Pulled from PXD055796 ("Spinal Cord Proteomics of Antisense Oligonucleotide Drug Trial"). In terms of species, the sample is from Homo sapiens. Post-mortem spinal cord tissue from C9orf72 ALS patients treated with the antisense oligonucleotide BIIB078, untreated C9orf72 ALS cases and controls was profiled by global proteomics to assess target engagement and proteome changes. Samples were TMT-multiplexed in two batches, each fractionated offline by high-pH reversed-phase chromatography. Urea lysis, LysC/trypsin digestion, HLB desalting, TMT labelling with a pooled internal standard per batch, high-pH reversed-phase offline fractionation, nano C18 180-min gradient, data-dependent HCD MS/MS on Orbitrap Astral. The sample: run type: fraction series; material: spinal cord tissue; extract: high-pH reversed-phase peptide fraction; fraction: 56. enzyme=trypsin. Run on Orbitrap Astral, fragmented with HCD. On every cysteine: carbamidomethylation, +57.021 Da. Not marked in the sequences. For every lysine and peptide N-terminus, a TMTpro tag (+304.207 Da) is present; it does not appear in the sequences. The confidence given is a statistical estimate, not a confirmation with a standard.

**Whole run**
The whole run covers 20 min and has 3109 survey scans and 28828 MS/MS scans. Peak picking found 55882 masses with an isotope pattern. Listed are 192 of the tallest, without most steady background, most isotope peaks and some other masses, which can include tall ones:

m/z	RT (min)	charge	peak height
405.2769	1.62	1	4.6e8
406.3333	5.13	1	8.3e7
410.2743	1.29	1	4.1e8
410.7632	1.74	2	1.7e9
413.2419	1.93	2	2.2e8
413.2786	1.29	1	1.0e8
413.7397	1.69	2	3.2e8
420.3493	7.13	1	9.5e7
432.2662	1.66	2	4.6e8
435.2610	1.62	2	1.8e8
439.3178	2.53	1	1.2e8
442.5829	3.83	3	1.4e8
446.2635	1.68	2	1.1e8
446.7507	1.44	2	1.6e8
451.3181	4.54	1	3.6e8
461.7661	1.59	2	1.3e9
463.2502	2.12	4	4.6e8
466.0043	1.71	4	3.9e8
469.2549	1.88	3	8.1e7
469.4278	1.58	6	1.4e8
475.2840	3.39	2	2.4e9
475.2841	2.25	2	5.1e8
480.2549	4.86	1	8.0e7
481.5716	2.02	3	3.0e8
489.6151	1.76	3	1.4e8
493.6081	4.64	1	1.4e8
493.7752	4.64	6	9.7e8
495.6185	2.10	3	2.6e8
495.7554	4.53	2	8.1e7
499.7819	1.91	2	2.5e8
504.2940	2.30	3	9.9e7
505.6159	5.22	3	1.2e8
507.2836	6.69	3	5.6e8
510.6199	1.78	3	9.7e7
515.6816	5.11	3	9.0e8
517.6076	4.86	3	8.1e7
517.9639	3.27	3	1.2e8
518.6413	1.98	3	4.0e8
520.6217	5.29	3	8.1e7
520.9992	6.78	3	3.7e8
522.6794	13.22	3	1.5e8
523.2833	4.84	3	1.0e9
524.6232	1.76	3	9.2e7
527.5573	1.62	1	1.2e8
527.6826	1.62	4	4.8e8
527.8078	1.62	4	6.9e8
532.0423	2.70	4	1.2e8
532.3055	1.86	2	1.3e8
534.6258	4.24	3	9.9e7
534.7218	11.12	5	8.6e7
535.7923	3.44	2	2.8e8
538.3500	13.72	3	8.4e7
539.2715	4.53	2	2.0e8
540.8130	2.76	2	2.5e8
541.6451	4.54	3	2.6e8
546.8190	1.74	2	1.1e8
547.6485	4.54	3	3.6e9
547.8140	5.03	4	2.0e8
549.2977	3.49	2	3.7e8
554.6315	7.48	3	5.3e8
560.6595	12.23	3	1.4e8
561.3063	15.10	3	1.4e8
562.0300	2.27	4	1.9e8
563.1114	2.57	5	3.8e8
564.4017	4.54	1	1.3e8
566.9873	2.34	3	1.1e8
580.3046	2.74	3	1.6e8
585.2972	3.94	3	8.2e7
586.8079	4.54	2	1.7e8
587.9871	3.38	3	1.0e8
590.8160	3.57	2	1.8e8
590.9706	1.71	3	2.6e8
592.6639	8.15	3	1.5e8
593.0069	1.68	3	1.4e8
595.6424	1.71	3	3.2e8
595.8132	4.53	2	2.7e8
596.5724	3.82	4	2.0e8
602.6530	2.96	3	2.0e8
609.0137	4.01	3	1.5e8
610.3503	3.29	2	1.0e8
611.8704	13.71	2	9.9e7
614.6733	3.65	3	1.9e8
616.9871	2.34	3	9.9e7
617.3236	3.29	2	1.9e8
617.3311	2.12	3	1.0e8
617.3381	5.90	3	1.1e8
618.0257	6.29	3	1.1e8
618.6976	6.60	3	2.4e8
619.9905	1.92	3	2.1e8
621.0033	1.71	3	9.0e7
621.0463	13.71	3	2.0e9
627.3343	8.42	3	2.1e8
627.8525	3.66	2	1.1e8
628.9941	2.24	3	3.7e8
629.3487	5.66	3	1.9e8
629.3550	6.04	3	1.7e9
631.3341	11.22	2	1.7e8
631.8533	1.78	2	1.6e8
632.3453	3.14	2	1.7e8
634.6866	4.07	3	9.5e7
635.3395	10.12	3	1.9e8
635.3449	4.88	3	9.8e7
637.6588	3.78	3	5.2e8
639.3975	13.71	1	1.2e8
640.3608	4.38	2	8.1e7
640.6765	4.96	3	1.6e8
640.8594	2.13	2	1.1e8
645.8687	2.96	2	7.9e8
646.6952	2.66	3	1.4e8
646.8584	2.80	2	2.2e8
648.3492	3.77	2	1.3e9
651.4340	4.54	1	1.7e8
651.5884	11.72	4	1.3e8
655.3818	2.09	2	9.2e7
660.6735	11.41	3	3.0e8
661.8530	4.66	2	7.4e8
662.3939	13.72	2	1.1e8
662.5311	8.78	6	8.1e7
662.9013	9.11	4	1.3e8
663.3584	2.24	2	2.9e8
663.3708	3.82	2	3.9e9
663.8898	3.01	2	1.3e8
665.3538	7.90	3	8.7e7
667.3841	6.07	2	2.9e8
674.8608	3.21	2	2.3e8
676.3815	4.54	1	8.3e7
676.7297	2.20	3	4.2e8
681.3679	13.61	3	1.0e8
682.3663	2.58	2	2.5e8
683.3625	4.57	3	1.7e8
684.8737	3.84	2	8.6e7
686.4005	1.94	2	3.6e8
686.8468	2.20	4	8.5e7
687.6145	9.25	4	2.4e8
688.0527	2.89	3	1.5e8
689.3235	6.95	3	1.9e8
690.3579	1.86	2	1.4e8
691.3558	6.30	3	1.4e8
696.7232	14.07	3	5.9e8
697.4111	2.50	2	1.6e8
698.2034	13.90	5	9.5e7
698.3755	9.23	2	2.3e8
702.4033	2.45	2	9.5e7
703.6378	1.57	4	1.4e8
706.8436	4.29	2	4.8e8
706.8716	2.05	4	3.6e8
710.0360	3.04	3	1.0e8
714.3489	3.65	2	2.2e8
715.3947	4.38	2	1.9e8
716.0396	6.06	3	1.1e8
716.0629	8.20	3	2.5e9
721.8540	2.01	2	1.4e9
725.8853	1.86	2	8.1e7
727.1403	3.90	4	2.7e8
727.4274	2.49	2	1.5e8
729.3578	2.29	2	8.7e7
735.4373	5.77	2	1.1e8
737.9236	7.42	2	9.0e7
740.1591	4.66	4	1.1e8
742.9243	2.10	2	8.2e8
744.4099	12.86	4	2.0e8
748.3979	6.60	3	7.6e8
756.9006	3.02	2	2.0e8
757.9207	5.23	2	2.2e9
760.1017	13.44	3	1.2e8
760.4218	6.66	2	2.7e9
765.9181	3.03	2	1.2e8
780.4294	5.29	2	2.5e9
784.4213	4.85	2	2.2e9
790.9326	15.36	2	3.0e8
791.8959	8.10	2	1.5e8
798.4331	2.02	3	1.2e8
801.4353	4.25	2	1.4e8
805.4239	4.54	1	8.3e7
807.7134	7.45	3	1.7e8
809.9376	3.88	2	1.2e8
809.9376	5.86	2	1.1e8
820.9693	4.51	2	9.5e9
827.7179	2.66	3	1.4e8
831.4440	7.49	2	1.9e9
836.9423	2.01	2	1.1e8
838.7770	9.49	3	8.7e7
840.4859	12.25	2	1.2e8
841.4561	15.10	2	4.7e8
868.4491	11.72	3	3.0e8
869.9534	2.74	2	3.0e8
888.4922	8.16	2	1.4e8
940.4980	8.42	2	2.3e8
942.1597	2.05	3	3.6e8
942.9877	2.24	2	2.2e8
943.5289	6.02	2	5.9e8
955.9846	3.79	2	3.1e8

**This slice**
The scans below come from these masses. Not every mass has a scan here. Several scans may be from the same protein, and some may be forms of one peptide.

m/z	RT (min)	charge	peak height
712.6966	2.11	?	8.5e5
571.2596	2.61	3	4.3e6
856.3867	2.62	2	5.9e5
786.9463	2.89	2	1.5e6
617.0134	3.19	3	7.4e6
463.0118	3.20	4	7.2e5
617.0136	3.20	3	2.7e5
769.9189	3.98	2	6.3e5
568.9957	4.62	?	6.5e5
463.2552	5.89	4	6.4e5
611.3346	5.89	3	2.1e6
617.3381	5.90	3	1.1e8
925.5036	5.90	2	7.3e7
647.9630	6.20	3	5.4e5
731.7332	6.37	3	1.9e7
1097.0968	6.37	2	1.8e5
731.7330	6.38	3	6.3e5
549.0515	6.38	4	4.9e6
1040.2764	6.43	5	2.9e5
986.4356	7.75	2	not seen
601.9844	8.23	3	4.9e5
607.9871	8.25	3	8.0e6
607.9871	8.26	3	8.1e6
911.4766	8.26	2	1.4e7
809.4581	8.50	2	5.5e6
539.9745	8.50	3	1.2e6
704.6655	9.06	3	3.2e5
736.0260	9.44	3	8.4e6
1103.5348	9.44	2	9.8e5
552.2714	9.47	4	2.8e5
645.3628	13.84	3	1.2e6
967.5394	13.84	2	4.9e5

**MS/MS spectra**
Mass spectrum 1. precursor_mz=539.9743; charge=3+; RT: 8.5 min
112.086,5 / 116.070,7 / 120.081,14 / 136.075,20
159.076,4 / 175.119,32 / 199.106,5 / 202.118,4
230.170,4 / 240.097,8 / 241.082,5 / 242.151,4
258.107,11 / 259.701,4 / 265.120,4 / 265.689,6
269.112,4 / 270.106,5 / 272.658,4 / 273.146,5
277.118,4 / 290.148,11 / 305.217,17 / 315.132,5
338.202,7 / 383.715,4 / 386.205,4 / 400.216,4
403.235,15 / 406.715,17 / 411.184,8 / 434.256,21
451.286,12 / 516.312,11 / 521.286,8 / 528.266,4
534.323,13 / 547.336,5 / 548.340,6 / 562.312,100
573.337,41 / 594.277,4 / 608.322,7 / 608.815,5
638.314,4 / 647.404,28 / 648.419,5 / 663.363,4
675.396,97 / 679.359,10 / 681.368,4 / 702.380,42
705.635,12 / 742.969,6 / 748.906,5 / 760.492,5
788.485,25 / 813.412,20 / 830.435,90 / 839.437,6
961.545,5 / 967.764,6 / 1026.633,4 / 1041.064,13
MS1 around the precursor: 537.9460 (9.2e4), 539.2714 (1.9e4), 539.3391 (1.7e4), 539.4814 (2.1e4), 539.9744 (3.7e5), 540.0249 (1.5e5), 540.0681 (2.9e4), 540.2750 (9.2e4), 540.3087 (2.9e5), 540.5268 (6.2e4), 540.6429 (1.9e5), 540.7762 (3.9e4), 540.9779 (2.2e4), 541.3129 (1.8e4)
Peaks accounted for:
175.119	y1
290.148	y2
403.235	y3
202.118	y3^2+
516.312	y4
573.337	y5
702.380	y6
830.435	y7
434.256	b1
562.312	b2
675.396	b3
788.485	b4
386.205	y3-NH3
813.412	y7-NH3
406.715	y7-H2O^2+
534.323	a2
647.404	a3
760.492	a4
240.097	int(QE-H2O)
242.151	int(QL)
258.107	int(QE)
315.132	int(QEG)
112.086	imm R-NH3
Candidates, best first:
* EQLIQEGLLDR, 99%
Source protein: Protein deacetylase HDAC6 (HDAC6, Q9UBN7)

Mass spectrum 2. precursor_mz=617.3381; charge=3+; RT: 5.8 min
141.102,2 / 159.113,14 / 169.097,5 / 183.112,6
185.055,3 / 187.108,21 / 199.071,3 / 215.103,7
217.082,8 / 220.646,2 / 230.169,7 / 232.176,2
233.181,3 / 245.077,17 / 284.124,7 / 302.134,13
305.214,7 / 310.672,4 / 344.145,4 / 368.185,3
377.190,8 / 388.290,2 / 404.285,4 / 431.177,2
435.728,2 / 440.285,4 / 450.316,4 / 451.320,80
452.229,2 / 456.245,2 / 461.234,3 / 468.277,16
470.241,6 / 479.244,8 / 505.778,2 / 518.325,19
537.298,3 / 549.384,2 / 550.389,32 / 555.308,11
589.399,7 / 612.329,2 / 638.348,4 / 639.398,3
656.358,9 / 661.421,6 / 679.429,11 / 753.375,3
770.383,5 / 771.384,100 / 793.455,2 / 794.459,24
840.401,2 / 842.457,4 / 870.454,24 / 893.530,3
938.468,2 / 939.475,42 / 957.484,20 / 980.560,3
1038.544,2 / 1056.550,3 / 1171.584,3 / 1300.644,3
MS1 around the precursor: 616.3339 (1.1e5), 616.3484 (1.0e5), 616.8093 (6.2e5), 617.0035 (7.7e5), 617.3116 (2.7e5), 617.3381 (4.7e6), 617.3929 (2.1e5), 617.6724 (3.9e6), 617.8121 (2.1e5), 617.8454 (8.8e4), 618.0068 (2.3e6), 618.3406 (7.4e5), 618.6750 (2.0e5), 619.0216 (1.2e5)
Peaks accounted for:
451.320	y1
550.389	y2
679.429	y3
794.459	y4
893.530	y5
980.560	y6
468.277	b1
555.308	b2
656.358	b3
771.384	b4
870.454	b5
957.484	b6
1056.550	b7
1171.584	b8
661.421	y3-H2O
537.298	b2-H2O
638.348	b3-H2O
753.375	b4-H2O
939.475	b6-H2O
1038.544	b7-H2O
440.285	a1
842.457	a5
159.113	int(VS-CO)
169.097	int(VS-H2O)
187.108	int(VS)
199.071	int(TD-H2O)
215.103	int(DV)
217.082	int(TD)
245.077	int(DE)
284.124	int(DVS-H2O)
302.134	int(DVS)
344.145	int(VDE)
431.177	int(SVDE)
305.214	whole tag
Candidates, best first:
* YSTDVSVDEVK, 99%
Source protein: Glutamate dehydrogenase 1, mitochondrial (GLUD1, P00367) (or a close relative)

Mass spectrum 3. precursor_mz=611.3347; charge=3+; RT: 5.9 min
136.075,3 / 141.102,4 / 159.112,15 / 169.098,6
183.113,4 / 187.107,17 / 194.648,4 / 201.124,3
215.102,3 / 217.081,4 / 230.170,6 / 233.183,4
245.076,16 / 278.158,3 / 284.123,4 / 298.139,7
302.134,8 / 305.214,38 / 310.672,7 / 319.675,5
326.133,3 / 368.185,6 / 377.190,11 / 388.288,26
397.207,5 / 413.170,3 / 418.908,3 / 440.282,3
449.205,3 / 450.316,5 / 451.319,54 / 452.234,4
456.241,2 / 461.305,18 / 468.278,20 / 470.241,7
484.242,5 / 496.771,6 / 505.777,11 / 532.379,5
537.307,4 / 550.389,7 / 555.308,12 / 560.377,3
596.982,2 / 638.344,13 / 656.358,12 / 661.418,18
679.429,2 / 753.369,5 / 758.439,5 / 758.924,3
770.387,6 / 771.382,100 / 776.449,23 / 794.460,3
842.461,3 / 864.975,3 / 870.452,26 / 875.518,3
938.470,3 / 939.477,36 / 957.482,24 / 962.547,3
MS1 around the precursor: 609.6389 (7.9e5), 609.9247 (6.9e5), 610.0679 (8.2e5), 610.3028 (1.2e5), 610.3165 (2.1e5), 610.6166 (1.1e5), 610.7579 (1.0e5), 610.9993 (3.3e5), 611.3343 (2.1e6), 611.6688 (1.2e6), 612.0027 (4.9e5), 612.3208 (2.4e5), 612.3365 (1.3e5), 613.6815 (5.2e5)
Compared with scan 2, the neutral mass is about 18.01 Da lighter. The peaks in common include scan 2's b2, b3, b4, b5, b6, y1, y2 and y3. Moved by the same mass: scan 2's y4 to 776.449, y5 to 875.518, y6 to 962.547.
Peaks accounted for:
451.319	y1
550.389	y2
679.429	y3
776.449	y4
875.518	y5
962.547	y6
468.278	b1
555.308	b2
656.358	b3
771.382	b4
870.452	b5
957.482	b6
532.379	y2-H2O
661.418	y3-H2O
758.439	y4-H2O
638.344	b3-H2O
753.369	b4-H2O
939.477	b6-H2O
440.282	a1
842.461	a5
159.112	int(VS-CO)
169.098	int(VS-H2O)
187.107	int(VS)
215.102	int(DV)
217.081	int(TD)
284.123	int(SVD(-h2o))
302.134	int(DVS)
326.133	int(VD(-h2o)E)
136.075	imm Y
305.214	whole tag
Candidates, best first:
* YSTDVSVD(-h2o)EVK, 65%
* YSTDVSVDE(-h2o)VK, 25%
The peaks do not settle the modification site.
Source protein: Glutamate dehydrogenase 1, mitochondrial (GLUD1, P00367) (or a close relative)

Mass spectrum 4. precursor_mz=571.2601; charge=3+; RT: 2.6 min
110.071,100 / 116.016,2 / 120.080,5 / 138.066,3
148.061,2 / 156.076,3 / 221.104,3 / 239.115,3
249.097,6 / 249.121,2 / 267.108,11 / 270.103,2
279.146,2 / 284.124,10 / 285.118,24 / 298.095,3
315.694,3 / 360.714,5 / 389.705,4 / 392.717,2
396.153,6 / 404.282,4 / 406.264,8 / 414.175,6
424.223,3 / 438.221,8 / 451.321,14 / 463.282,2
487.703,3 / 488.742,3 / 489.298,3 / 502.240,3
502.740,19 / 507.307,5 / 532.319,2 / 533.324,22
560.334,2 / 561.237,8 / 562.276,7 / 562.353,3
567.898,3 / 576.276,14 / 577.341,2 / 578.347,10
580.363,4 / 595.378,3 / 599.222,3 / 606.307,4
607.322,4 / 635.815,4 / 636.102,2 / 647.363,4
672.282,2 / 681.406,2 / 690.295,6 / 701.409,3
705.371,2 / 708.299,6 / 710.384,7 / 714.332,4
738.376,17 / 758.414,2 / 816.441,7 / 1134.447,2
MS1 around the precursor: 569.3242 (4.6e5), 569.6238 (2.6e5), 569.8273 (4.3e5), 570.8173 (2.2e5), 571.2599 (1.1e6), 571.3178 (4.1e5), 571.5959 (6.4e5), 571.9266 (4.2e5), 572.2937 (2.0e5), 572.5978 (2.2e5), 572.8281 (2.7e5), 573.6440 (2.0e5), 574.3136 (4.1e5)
Peaks accounted for:
148.061	y1
285.118	y2
561.237	y4
708.299	y5
487.703	y7^2+
406.264	b1
507.307	b2
578.347	b3
738.376	b4
438.221	b5^2+
502.740	b6^2+
576.276	b7^2+
714.332	b9^2+
267.108	y2-H2O
396.153	y3-H2O
690.295	y5-H2O
489.298	b2-H2O
560.334	b3-H2O
710.384	a4
270.103	int(CH-CO)
298.095	int(CH)
414.175	int(HEF)
110.071	imm H
120.080	imm F
Candidates, best first:
* TTACHEFFEHE, 99%
Source protein: Protein S100-B (S100B, P04271)

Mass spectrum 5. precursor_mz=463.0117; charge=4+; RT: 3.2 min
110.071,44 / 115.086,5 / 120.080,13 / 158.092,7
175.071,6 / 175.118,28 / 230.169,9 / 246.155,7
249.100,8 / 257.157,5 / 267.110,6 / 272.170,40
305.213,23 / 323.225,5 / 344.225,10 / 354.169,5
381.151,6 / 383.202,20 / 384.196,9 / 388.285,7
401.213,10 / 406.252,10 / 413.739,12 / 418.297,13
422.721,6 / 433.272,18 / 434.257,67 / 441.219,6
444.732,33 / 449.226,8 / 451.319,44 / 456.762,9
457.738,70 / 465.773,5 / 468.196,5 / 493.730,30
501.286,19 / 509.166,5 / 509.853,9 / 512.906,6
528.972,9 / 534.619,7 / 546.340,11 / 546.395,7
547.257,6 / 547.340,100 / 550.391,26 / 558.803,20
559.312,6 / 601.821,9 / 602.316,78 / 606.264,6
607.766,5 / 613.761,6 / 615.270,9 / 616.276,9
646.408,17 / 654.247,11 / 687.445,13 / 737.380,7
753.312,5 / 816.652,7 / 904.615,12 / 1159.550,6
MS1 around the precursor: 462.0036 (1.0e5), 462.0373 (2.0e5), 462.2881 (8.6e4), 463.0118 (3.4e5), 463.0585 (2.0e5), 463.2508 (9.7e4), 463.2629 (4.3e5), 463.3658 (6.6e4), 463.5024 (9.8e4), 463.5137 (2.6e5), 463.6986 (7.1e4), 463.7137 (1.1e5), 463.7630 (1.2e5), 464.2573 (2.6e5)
Peaks accounted for:
451.319	y1
550.391	y2
687.445	y3
344.225	y3^2+
465.773	y5^2+
501.286	y6^2+
558.803	y7^2+
602.316	y8^2+
434.257	b1
547.340	b2
646.408	b3
381.151	int(N(deam)QH)
110.071	imm H
305.213	whole tag
Candidates, best first:
* ELVSDAN(deam)QHVK, 85%
* ELVSDANQ(deam)HVK, 15%
The peaks do not settle the modification site.
Source protein: Serine/threonine-protein phosphatase 2A 65 kDa regulatory subunit A alpha isoform (PPP2R1A, P30153)

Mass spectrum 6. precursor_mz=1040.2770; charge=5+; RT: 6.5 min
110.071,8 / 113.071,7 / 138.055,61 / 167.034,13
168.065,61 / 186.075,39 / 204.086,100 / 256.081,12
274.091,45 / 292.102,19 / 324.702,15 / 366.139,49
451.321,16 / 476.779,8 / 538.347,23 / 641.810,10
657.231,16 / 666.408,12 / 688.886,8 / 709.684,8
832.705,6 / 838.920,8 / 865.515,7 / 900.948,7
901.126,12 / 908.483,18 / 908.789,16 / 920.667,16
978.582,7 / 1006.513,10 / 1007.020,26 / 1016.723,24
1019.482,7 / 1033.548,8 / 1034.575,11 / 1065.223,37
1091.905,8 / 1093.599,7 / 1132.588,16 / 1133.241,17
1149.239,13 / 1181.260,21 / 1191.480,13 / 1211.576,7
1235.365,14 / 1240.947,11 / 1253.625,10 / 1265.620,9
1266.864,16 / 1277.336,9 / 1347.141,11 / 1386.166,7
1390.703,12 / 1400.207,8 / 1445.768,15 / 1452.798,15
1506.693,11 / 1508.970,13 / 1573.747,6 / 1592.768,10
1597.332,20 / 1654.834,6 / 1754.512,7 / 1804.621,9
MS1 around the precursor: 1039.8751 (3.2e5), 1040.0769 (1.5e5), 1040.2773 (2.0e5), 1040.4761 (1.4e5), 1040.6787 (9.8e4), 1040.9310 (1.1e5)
Peaks accounted for:
451.321	y1
538.347	y2
666.408	y3
865.515	y5
978.582	y6
1093.599	y7
1006.513	b17^2+
324.702	y3-H2O^2+
688.886	y10-H2O^2+
138.055	ox HexNAc fragment
168.065	ox HexNAc-2H2O
186.075	ox HexNAc-H2O
204.086	ox HexNAc
274.091	ox NeuAc-H2O
292.102	ox NeuAc
366.139	ox HexHexNAc
657.231	ox HexHexNAcNeuAc
1132.588	Y2^3+
1181.260	Y2+Fuc^3+
110.071	imm H
Candidates, best first:
* NNATVHEQVGGPSLTSDLQAQSK, glycosylated (about 2206 Da of glycan, composition uncertain), taking the precursor as the M+2 isotope peak, 90%
Source protein: Vitronectin (VTN, P04004)

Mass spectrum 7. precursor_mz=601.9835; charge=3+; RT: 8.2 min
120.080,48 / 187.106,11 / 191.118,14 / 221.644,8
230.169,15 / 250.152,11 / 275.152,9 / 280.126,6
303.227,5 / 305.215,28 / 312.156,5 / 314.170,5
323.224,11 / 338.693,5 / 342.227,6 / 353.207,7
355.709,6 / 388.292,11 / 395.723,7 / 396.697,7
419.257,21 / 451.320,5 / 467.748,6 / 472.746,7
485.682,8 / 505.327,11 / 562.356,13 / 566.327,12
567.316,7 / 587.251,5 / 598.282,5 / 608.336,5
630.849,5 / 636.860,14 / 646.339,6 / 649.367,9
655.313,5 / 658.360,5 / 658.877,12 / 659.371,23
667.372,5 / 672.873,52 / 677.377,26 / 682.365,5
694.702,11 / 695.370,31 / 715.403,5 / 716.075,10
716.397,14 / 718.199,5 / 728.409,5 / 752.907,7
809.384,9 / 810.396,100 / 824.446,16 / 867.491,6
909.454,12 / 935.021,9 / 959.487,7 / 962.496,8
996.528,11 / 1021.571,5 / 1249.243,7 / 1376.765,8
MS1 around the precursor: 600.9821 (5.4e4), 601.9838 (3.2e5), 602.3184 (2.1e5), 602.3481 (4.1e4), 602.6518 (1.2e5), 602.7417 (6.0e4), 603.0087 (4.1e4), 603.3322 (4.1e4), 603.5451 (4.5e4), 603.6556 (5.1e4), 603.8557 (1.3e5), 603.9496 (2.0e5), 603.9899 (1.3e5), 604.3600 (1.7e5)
Peaks accounted for:
451.320	y1
562.356	y2
677.377	y3
824.446	y4
419.257	b1
566.327	b2
695.370	b3
810.396	b4
909.454	b5
659.371	y3-H2O
962.496	b6-H2O
667.372	a3
120.080	imm F
305.215	whole tag
Candidates, best first:
* NFEDVAFDE(-h2o)K, 80%
* NFEDVAFD(-h2o)EK, 10%
The peaks do not settle the modification site.
Source protein: Protein disulfide-isomerase (P4HB, P07237)

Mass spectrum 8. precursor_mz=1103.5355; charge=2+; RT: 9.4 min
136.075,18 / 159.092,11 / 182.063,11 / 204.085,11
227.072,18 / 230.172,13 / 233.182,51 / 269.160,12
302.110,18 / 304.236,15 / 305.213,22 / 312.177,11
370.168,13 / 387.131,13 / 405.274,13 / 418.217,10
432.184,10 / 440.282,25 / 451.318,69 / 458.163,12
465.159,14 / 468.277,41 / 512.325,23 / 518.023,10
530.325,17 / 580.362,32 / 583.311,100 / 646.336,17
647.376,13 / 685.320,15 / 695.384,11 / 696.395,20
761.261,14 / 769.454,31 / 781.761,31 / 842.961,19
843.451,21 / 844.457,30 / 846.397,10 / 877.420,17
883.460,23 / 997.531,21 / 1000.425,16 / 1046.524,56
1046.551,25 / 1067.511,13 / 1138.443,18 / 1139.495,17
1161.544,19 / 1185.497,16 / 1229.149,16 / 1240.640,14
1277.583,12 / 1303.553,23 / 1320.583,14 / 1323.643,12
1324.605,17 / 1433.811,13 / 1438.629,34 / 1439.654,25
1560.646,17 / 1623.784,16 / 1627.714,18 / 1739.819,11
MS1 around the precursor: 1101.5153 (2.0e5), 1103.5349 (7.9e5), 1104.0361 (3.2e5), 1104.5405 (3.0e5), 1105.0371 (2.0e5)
Peaks accounted for:
451.318	y1
580.362	y2
883.460	y5
1046.524	y6
1161.544	y7
1623.784	y11
468.277	b1
583.311	b2
696.395	b3
843.451	b4
1438.629	b9
440.282	a1
465.159	int(FSDD)
136.075	imm Y
305.213	whole tag
Candidates, best first:
* YDLFSDDYDTSEK, 99%
Source protein: Synaptojanin-1 (SYNJ1, O43426)

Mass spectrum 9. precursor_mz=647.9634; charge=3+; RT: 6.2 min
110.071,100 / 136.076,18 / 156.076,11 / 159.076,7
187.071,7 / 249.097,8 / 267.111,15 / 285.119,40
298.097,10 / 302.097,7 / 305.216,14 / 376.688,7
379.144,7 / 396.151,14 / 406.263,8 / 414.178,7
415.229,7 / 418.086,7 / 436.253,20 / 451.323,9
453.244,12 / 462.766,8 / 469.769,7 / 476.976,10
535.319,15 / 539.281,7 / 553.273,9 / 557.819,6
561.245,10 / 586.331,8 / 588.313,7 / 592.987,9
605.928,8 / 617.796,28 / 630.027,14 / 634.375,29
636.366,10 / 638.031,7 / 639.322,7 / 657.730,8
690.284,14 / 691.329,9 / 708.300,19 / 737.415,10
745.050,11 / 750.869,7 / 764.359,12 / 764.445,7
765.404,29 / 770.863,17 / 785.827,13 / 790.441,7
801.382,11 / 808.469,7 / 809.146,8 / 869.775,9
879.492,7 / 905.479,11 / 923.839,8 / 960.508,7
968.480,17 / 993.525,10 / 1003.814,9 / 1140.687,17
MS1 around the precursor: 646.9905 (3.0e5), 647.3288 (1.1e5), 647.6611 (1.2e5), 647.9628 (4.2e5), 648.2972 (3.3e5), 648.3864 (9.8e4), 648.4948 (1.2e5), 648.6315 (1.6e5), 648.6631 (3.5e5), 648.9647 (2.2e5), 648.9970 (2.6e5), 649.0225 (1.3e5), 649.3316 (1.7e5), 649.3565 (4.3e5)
Against scan 4, the neutral mass is about 230.11 Da heavier. Recurring here: scan 4's y2 and y5. Shifted by that mass, divided by the ion's charge: that scan's b1 to 636.366 (b3 here), b2 to 737.415 (b4 here), b4 to 968.480 (b6 here), b5^2+ to 553.273 (b7^2+ here), b6^2+ to 617.796 (b8^2+ here).
Peaks accounted for:
285.119	y2
708.300	y5
436.253	b1
535.319	b2
636.366	b3
737.415	b4
968.480	b6
553.273	b7^2+
617.796	b8^2+
691.329	b9^2+
267.111	y2-H2O
396.151	y3-H2O
690.284	y5-H2O
790.441	b5-H2O
298.097	int(CH)
414.178	int(HEF)
561.245	int(HEFF)
110.071	imm H
305.216	whole tag
Candidates, best first:
* MVTTACHEFFEHE, 99%
Source protein: Protein S100-B (S100B, P04271)

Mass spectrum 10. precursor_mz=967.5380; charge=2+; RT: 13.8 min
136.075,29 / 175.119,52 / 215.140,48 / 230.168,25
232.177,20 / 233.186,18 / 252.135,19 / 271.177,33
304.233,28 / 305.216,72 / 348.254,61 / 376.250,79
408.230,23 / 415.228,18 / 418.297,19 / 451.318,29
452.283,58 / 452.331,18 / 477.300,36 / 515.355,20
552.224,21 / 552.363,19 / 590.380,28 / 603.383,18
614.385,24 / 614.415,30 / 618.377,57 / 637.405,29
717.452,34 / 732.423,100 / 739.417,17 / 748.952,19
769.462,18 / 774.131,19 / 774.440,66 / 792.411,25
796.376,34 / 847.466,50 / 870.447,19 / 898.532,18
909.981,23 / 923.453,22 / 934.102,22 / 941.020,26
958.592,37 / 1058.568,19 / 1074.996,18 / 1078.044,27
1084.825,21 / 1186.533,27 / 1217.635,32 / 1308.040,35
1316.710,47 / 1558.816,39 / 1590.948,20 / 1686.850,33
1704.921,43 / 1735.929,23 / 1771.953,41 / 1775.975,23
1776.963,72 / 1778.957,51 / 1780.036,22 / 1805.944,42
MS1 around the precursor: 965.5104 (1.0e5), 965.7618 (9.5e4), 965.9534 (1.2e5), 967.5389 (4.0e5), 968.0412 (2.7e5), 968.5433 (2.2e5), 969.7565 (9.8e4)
Peaks accounted for:
175.119	y1
603.383	y5
732.423	y6
847.466	y7
1217.635	y10
1316.710	y11
1558.816	y13
376.250	b1
618.377	b3
717.452	b4
958.592	b6
271.177	y2-NH3
415.228	y7-H2O^2+
348.254	a1
477.300	a2
590.380	a3
305.216	whole tag
Candidates, best first:
* AELVQLEDEITTLR, 99%
Source protein: Tumor protein D53 (TPD52L1, Q16890)

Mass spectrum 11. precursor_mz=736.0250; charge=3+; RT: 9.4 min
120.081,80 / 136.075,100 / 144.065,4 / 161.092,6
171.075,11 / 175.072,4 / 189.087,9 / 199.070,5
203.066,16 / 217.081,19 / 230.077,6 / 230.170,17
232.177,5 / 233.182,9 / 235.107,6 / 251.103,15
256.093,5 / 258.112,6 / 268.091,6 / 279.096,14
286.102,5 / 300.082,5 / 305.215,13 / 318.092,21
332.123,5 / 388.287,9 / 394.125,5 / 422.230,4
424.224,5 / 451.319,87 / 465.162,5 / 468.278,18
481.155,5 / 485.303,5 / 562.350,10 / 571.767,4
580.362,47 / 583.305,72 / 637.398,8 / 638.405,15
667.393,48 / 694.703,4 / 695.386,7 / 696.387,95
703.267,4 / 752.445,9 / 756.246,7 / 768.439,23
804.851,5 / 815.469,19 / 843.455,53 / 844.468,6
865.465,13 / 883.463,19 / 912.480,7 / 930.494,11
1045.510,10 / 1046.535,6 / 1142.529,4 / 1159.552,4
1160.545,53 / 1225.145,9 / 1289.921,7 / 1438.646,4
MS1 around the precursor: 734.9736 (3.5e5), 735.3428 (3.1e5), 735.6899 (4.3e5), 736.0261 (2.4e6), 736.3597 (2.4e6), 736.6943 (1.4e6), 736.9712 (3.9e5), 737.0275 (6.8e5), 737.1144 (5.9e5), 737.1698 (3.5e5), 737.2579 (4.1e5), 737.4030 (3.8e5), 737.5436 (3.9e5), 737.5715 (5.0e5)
Same neutral mass as scan 8, in a different charge state and at about the same time. Recurring here: that scan's b2, b3, b4, b9, y1, y2, y5 and y6.
Peaks accounted for:
451.319	y1
580.362	y2
667.393	y3
768.439	y4
883.463	y5
1046.535	y6
468.278	b1
583.305	b2
696.387	b3
843.455	b4
930.494	b5
1045.510	b6
1160.545	b7
1438.646	b9
562.350	y2-H2O
865.465	y5-H2O
912.480	b5-H2O
1142.529	b7-H2O
161.092	int(TS-CO)
171.075	int(TS-H2O)
175.072	int(SD-CO)
189.087	int(TS)
199.070	int(DT-H2O)
203.066	int(SD)
217.081	int(DT)
235.107	int(FS)
251.103	int(DY-CO)
279.096	int(DY)
300.082	int(SDD-H2O)
318.092	int(SDD)
394.125	int(DDY)
465.162	int(FSDD)
481.155	int(SDDY)
120.081	imm F
136.075	imm Y
305.215	whole tag
Candidates, best first:
* YDLFSDDYDTSEK, 99%
Source protein: Synaptojanin-1 (SYNJ1, O43426)

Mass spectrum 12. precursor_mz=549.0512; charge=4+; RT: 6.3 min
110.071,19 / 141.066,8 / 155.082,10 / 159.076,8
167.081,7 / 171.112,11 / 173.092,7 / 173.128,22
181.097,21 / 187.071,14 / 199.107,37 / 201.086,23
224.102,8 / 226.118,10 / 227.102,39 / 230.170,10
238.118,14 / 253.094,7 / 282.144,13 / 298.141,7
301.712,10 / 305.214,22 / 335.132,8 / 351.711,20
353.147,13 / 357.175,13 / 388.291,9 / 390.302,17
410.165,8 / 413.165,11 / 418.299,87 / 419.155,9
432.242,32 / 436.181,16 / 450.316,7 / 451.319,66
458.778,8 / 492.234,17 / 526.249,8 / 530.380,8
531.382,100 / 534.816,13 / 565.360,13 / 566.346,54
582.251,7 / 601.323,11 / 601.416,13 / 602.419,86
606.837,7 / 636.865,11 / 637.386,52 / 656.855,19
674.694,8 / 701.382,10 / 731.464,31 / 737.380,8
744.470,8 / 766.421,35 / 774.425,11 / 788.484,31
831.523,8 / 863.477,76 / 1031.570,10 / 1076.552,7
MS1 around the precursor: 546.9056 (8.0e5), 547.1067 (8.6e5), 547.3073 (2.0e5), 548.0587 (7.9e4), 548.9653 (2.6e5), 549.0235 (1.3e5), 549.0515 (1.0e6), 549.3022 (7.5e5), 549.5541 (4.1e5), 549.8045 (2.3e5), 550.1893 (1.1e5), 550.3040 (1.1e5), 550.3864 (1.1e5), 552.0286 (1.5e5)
Peaks accounted for:
451.319	y1
566.346	y2
637.386	y3
766.421	y4
863.477	y5
432.242	y5^2+
418.299	b1
531.382	b2
602.419	b3
731.464	b4
788.484	b5
1031.570	b8
601.323	y9-H2O^2+
390.302	a1
155.082	int(GP)
159.076	int(EG-CO)
171.112	int(PT-CO)
173.092	int(AE-CO)
181.097	int(PT-H2O)
187.071	int(EG)
199.107	int(PT)
201.086	int(AE)
227.102	int(PE)
298.141	int(PEA)
357.175	int(GPTT)
413.165	int(PEAD)
526.249	int(PTTPE)
305.214	whole tag
Candidates, best first:
* IIAEGAN(deam)GPTTPEADK, 95%
Source protein: Glutamate dehydrogenase 1, mitochondrial (GLUD1, P00367) (or a close relative)

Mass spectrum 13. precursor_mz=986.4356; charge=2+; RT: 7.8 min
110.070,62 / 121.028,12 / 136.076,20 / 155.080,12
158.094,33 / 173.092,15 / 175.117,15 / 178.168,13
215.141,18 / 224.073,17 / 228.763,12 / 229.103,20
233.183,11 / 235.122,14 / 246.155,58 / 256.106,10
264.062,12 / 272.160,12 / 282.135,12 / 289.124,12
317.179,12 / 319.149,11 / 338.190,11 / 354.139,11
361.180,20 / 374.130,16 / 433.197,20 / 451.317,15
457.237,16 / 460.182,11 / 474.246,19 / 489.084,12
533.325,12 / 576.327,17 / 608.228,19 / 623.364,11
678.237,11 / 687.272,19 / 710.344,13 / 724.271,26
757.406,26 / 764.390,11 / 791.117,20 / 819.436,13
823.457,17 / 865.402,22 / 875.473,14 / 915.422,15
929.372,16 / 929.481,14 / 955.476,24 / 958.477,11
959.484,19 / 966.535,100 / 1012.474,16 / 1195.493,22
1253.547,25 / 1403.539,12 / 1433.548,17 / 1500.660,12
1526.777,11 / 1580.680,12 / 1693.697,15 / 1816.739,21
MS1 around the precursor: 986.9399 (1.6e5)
Peaks accounted for:
175.117	y1
246.155	y2
361.180	y3
1433.548	y12
158.094	y1-NH3
Candidates, best first:
* SFFSEGCFSEEDAR, 90%
Source protein: SH3 domain and tetratricopeptide repeat-containing protein 1 (SH3TC1, Q8TE82)

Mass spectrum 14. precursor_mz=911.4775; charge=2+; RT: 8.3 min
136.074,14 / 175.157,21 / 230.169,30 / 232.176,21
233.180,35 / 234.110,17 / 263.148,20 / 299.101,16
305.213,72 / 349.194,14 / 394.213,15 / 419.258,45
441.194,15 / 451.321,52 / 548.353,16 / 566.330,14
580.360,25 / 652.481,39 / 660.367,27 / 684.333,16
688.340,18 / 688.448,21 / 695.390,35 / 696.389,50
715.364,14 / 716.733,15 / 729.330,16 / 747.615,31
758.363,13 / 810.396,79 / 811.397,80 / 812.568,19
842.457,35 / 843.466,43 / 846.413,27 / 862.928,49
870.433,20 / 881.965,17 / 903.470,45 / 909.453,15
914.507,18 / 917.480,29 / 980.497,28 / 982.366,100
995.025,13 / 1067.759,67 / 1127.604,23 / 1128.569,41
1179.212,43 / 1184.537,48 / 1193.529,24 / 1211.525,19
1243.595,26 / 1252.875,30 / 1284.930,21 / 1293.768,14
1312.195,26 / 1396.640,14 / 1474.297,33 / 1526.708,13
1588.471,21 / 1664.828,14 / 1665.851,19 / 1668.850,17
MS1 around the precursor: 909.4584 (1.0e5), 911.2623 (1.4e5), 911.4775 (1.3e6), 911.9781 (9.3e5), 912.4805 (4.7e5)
Peaks accounted for:
451.321	y1
580.360	y2
695.390	y3
842.457	y4
1127.604	y7
419.258	b1
566.330	b2
810.396	b4
909.453	b5
980.497	b6
305.213	whole tag
811.397	b4 isotope
Candidates, best first:
* NFEDVAFDEK, 99%
Source protein: Protein disulfide-isomerase (P4HB, P07237)

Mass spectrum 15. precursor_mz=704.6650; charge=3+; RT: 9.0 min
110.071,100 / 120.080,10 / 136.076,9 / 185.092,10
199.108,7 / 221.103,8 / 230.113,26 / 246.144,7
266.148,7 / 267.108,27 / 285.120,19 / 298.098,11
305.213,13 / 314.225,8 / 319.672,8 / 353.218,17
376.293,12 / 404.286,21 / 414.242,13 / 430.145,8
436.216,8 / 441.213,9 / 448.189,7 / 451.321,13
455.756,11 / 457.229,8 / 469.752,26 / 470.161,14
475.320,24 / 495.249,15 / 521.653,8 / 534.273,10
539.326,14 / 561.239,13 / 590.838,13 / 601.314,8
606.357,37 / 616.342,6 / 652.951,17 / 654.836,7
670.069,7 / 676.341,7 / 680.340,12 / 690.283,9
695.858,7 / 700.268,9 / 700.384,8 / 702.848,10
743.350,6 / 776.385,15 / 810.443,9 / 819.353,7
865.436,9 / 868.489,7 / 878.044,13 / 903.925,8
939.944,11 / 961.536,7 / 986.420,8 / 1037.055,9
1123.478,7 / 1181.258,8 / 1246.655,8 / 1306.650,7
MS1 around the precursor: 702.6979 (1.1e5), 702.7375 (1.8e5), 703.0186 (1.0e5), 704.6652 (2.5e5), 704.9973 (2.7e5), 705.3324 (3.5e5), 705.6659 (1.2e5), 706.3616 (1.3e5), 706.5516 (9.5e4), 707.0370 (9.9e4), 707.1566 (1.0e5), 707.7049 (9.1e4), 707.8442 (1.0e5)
Against scan 9, the neutral mass is about 170.10 Da heavier. Recurring here: that scan's y2. Moved by the same mass, divided by the ion's charge: scan 9's b1 to 606.357 (b3 here), b8^2+ to 702.848 (b10^2+ here), b9^2+ to 776.385 (b11^2+ here).
Peaks accounted for:
285.120	y2
561.239	y4
819.353	y13^2+
404.286	b1
475.320	b2
606.357	b3
702.848	b10^2+
776.385	b11^2+
267.108	y2-H2O
690.283	y5-H2O
376.293	a1
110.071	imm H
120.080	imm F
305.213	whole tag
Candidates, best first:
* VAMVTTACHEFFEHE, 60%
* anything else, 40%
Source protein: Protein S100-B (S100B, P04271), if the peptide is right

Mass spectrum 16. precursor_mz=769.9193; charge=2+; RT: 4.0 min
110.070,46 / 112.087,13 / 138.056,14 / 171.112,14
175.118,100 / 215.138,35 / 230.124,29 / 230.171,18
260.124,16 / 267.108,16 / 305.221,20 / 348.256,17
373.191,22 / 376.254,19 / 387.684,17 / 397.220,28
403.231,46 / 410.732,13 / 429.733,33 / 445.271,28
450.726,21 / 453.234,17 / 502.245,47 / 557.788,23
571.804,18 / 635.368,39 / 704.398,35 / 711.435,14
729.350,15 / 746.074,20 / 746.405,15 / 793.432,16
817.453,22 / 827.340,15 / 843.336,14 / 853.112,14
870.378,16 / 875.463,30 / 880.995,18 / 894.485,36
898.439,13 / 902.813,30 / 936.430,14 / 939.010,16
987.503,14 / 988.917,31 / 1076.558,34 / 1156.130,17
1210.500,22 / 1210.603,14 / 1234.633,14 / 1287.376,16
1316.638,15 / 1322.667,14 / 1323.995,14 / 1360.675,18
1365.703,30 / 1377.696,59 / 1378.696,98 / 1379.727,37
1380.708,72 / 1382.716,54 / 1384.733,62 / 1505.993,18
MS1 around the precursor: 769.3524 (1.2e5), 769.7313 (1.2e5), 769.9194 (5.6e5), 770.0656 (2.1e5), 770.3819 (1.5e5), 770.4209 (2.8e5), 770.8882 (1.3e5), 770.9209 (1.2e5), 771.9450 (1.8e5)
Peaks accounted for:
175.118	y1
403.231	y3
746.405	y6
1076.558	y10
376.254	b1
635.368	b4
793.432	b6
894.485	b7
987.503	y9-H2O
445.271	b2-H2O
348.256	a1
260.124	int(SAT)
112.087	imm R-NH3
Candidates, best first:
* ASATSATLELDR, 99%
Source protein: Transforming growth factor beta-1-induced transcript 1 protein (TGFB1I1, O43294)

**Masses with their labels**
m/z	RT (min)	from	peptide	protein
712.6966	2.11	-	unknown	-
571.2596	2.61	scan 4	TTACHEFFEHE	S100B
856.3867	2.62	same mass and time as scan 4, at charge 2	TTACHEFFEHE	S100B
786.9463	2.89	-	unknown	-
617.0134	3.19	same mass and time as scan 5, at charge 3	ELVSDAN(deam)QHVK (site uncertain)	PPP2R1A
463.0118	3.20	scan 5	ELVSDAN(deam)QHVK (site uncertain)	PPP2R1A
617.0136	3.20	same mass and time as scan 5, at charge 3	ELVSDAN(deam)QHVK (site uncertain)	PPP2R1A
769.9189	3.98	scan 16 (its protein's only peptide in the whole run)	ASATSATLELDR	TGFB1I1 (rests on one peptide)
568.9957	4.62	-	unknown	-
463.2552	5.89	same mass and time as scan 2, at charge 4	YSTDVSVDEVK	GLUD1 (or a close relative)
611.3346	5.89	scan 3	YSTDVSVD(-h2o)EVK (site uncertain)	GLUD1 (or a close relative)
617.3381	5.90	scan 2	YSTDVSVDEVK	GLUD1 (or a close relative)
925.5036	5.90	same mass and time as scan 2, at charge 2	YSTDVSVDEVK	GLUD1 (or a close relative)
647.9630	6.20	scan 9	MVTTACHEFFEHE	S100B
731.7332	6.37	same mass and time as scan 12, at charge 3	IIAEGAN(deam)GPTTPEADK	GLUD1 (or a close relative)
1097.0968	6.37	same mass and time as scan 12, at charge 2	IIAEGAN(deam)GPTTPEADK	GLUD1 (or a close relative)
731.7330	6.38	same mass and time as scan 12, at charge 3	IIAEGAN(deam)GPTTPEADK	GLUD1 (or a close relative)
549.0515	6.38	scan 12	IIAEGAN(deam)GPTTPEADK	GLUD1 (or a close relative)
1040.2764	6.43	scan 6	NNATVHEQVGGPSLTSDLQAQSK plus an N-glycan near 2206 Da; its composition is open, taking the precursor as the M+2 isotope peak	VTN
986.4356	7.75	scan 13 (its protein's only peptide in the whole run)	SFFSEGCFSEEDAR	SH3TC1 (rests on one peptide)
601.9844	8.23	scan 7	NFEDVAFDE(-h2o)K (site uncertain)	P4HB
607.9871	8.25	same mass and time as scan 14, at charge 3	NFEDVAFDEK	P4HB
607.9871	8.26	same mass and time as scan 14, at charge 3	NFEDVAFDEK	P4HB
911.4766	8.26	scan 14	NFEDVAFDEK	P4HB
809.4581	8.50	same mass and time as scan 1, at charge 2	EQLIQEGLLDR	HDAC6
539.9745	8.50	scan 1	EQLIQEGLLDR	HDAC6
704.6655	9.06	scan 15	VAMVTTACHEFFEHE (uncertain)	S100B, if the peptide is right
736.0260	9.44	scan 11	YDLFSDDYDTSEK	SYNJ1
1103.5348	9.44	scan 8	YDLFSDDYDTSEK	SYNJ1
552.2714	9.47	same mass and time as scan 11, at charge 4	YDLFSDDYDTSEK	SYNJ1
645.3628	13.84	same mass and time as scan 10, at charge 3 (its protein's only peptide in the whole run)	AELVQLEDEITTLR	TPD52L1 (rests on one peptide)
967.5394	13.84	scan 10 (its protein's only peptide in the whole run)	AELVQLEDEITTLR	TPD52L1 (rests on one peptide)

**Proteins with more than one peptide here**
- Scans 2, 3 and 12: 2 peptides of Glutamate dehydrogenase 1, mitochondrial (GLUD1, P00367). These scans cover residues 152-162 and 400-415 of its 558 residues. Each could also come from a close relative.
- Scans 4 and 9: 2 peptides of Protein S100-B (S100B, P04271). These scans cover residues 80-92 of its 92 residues. Scan 15 may belong here too.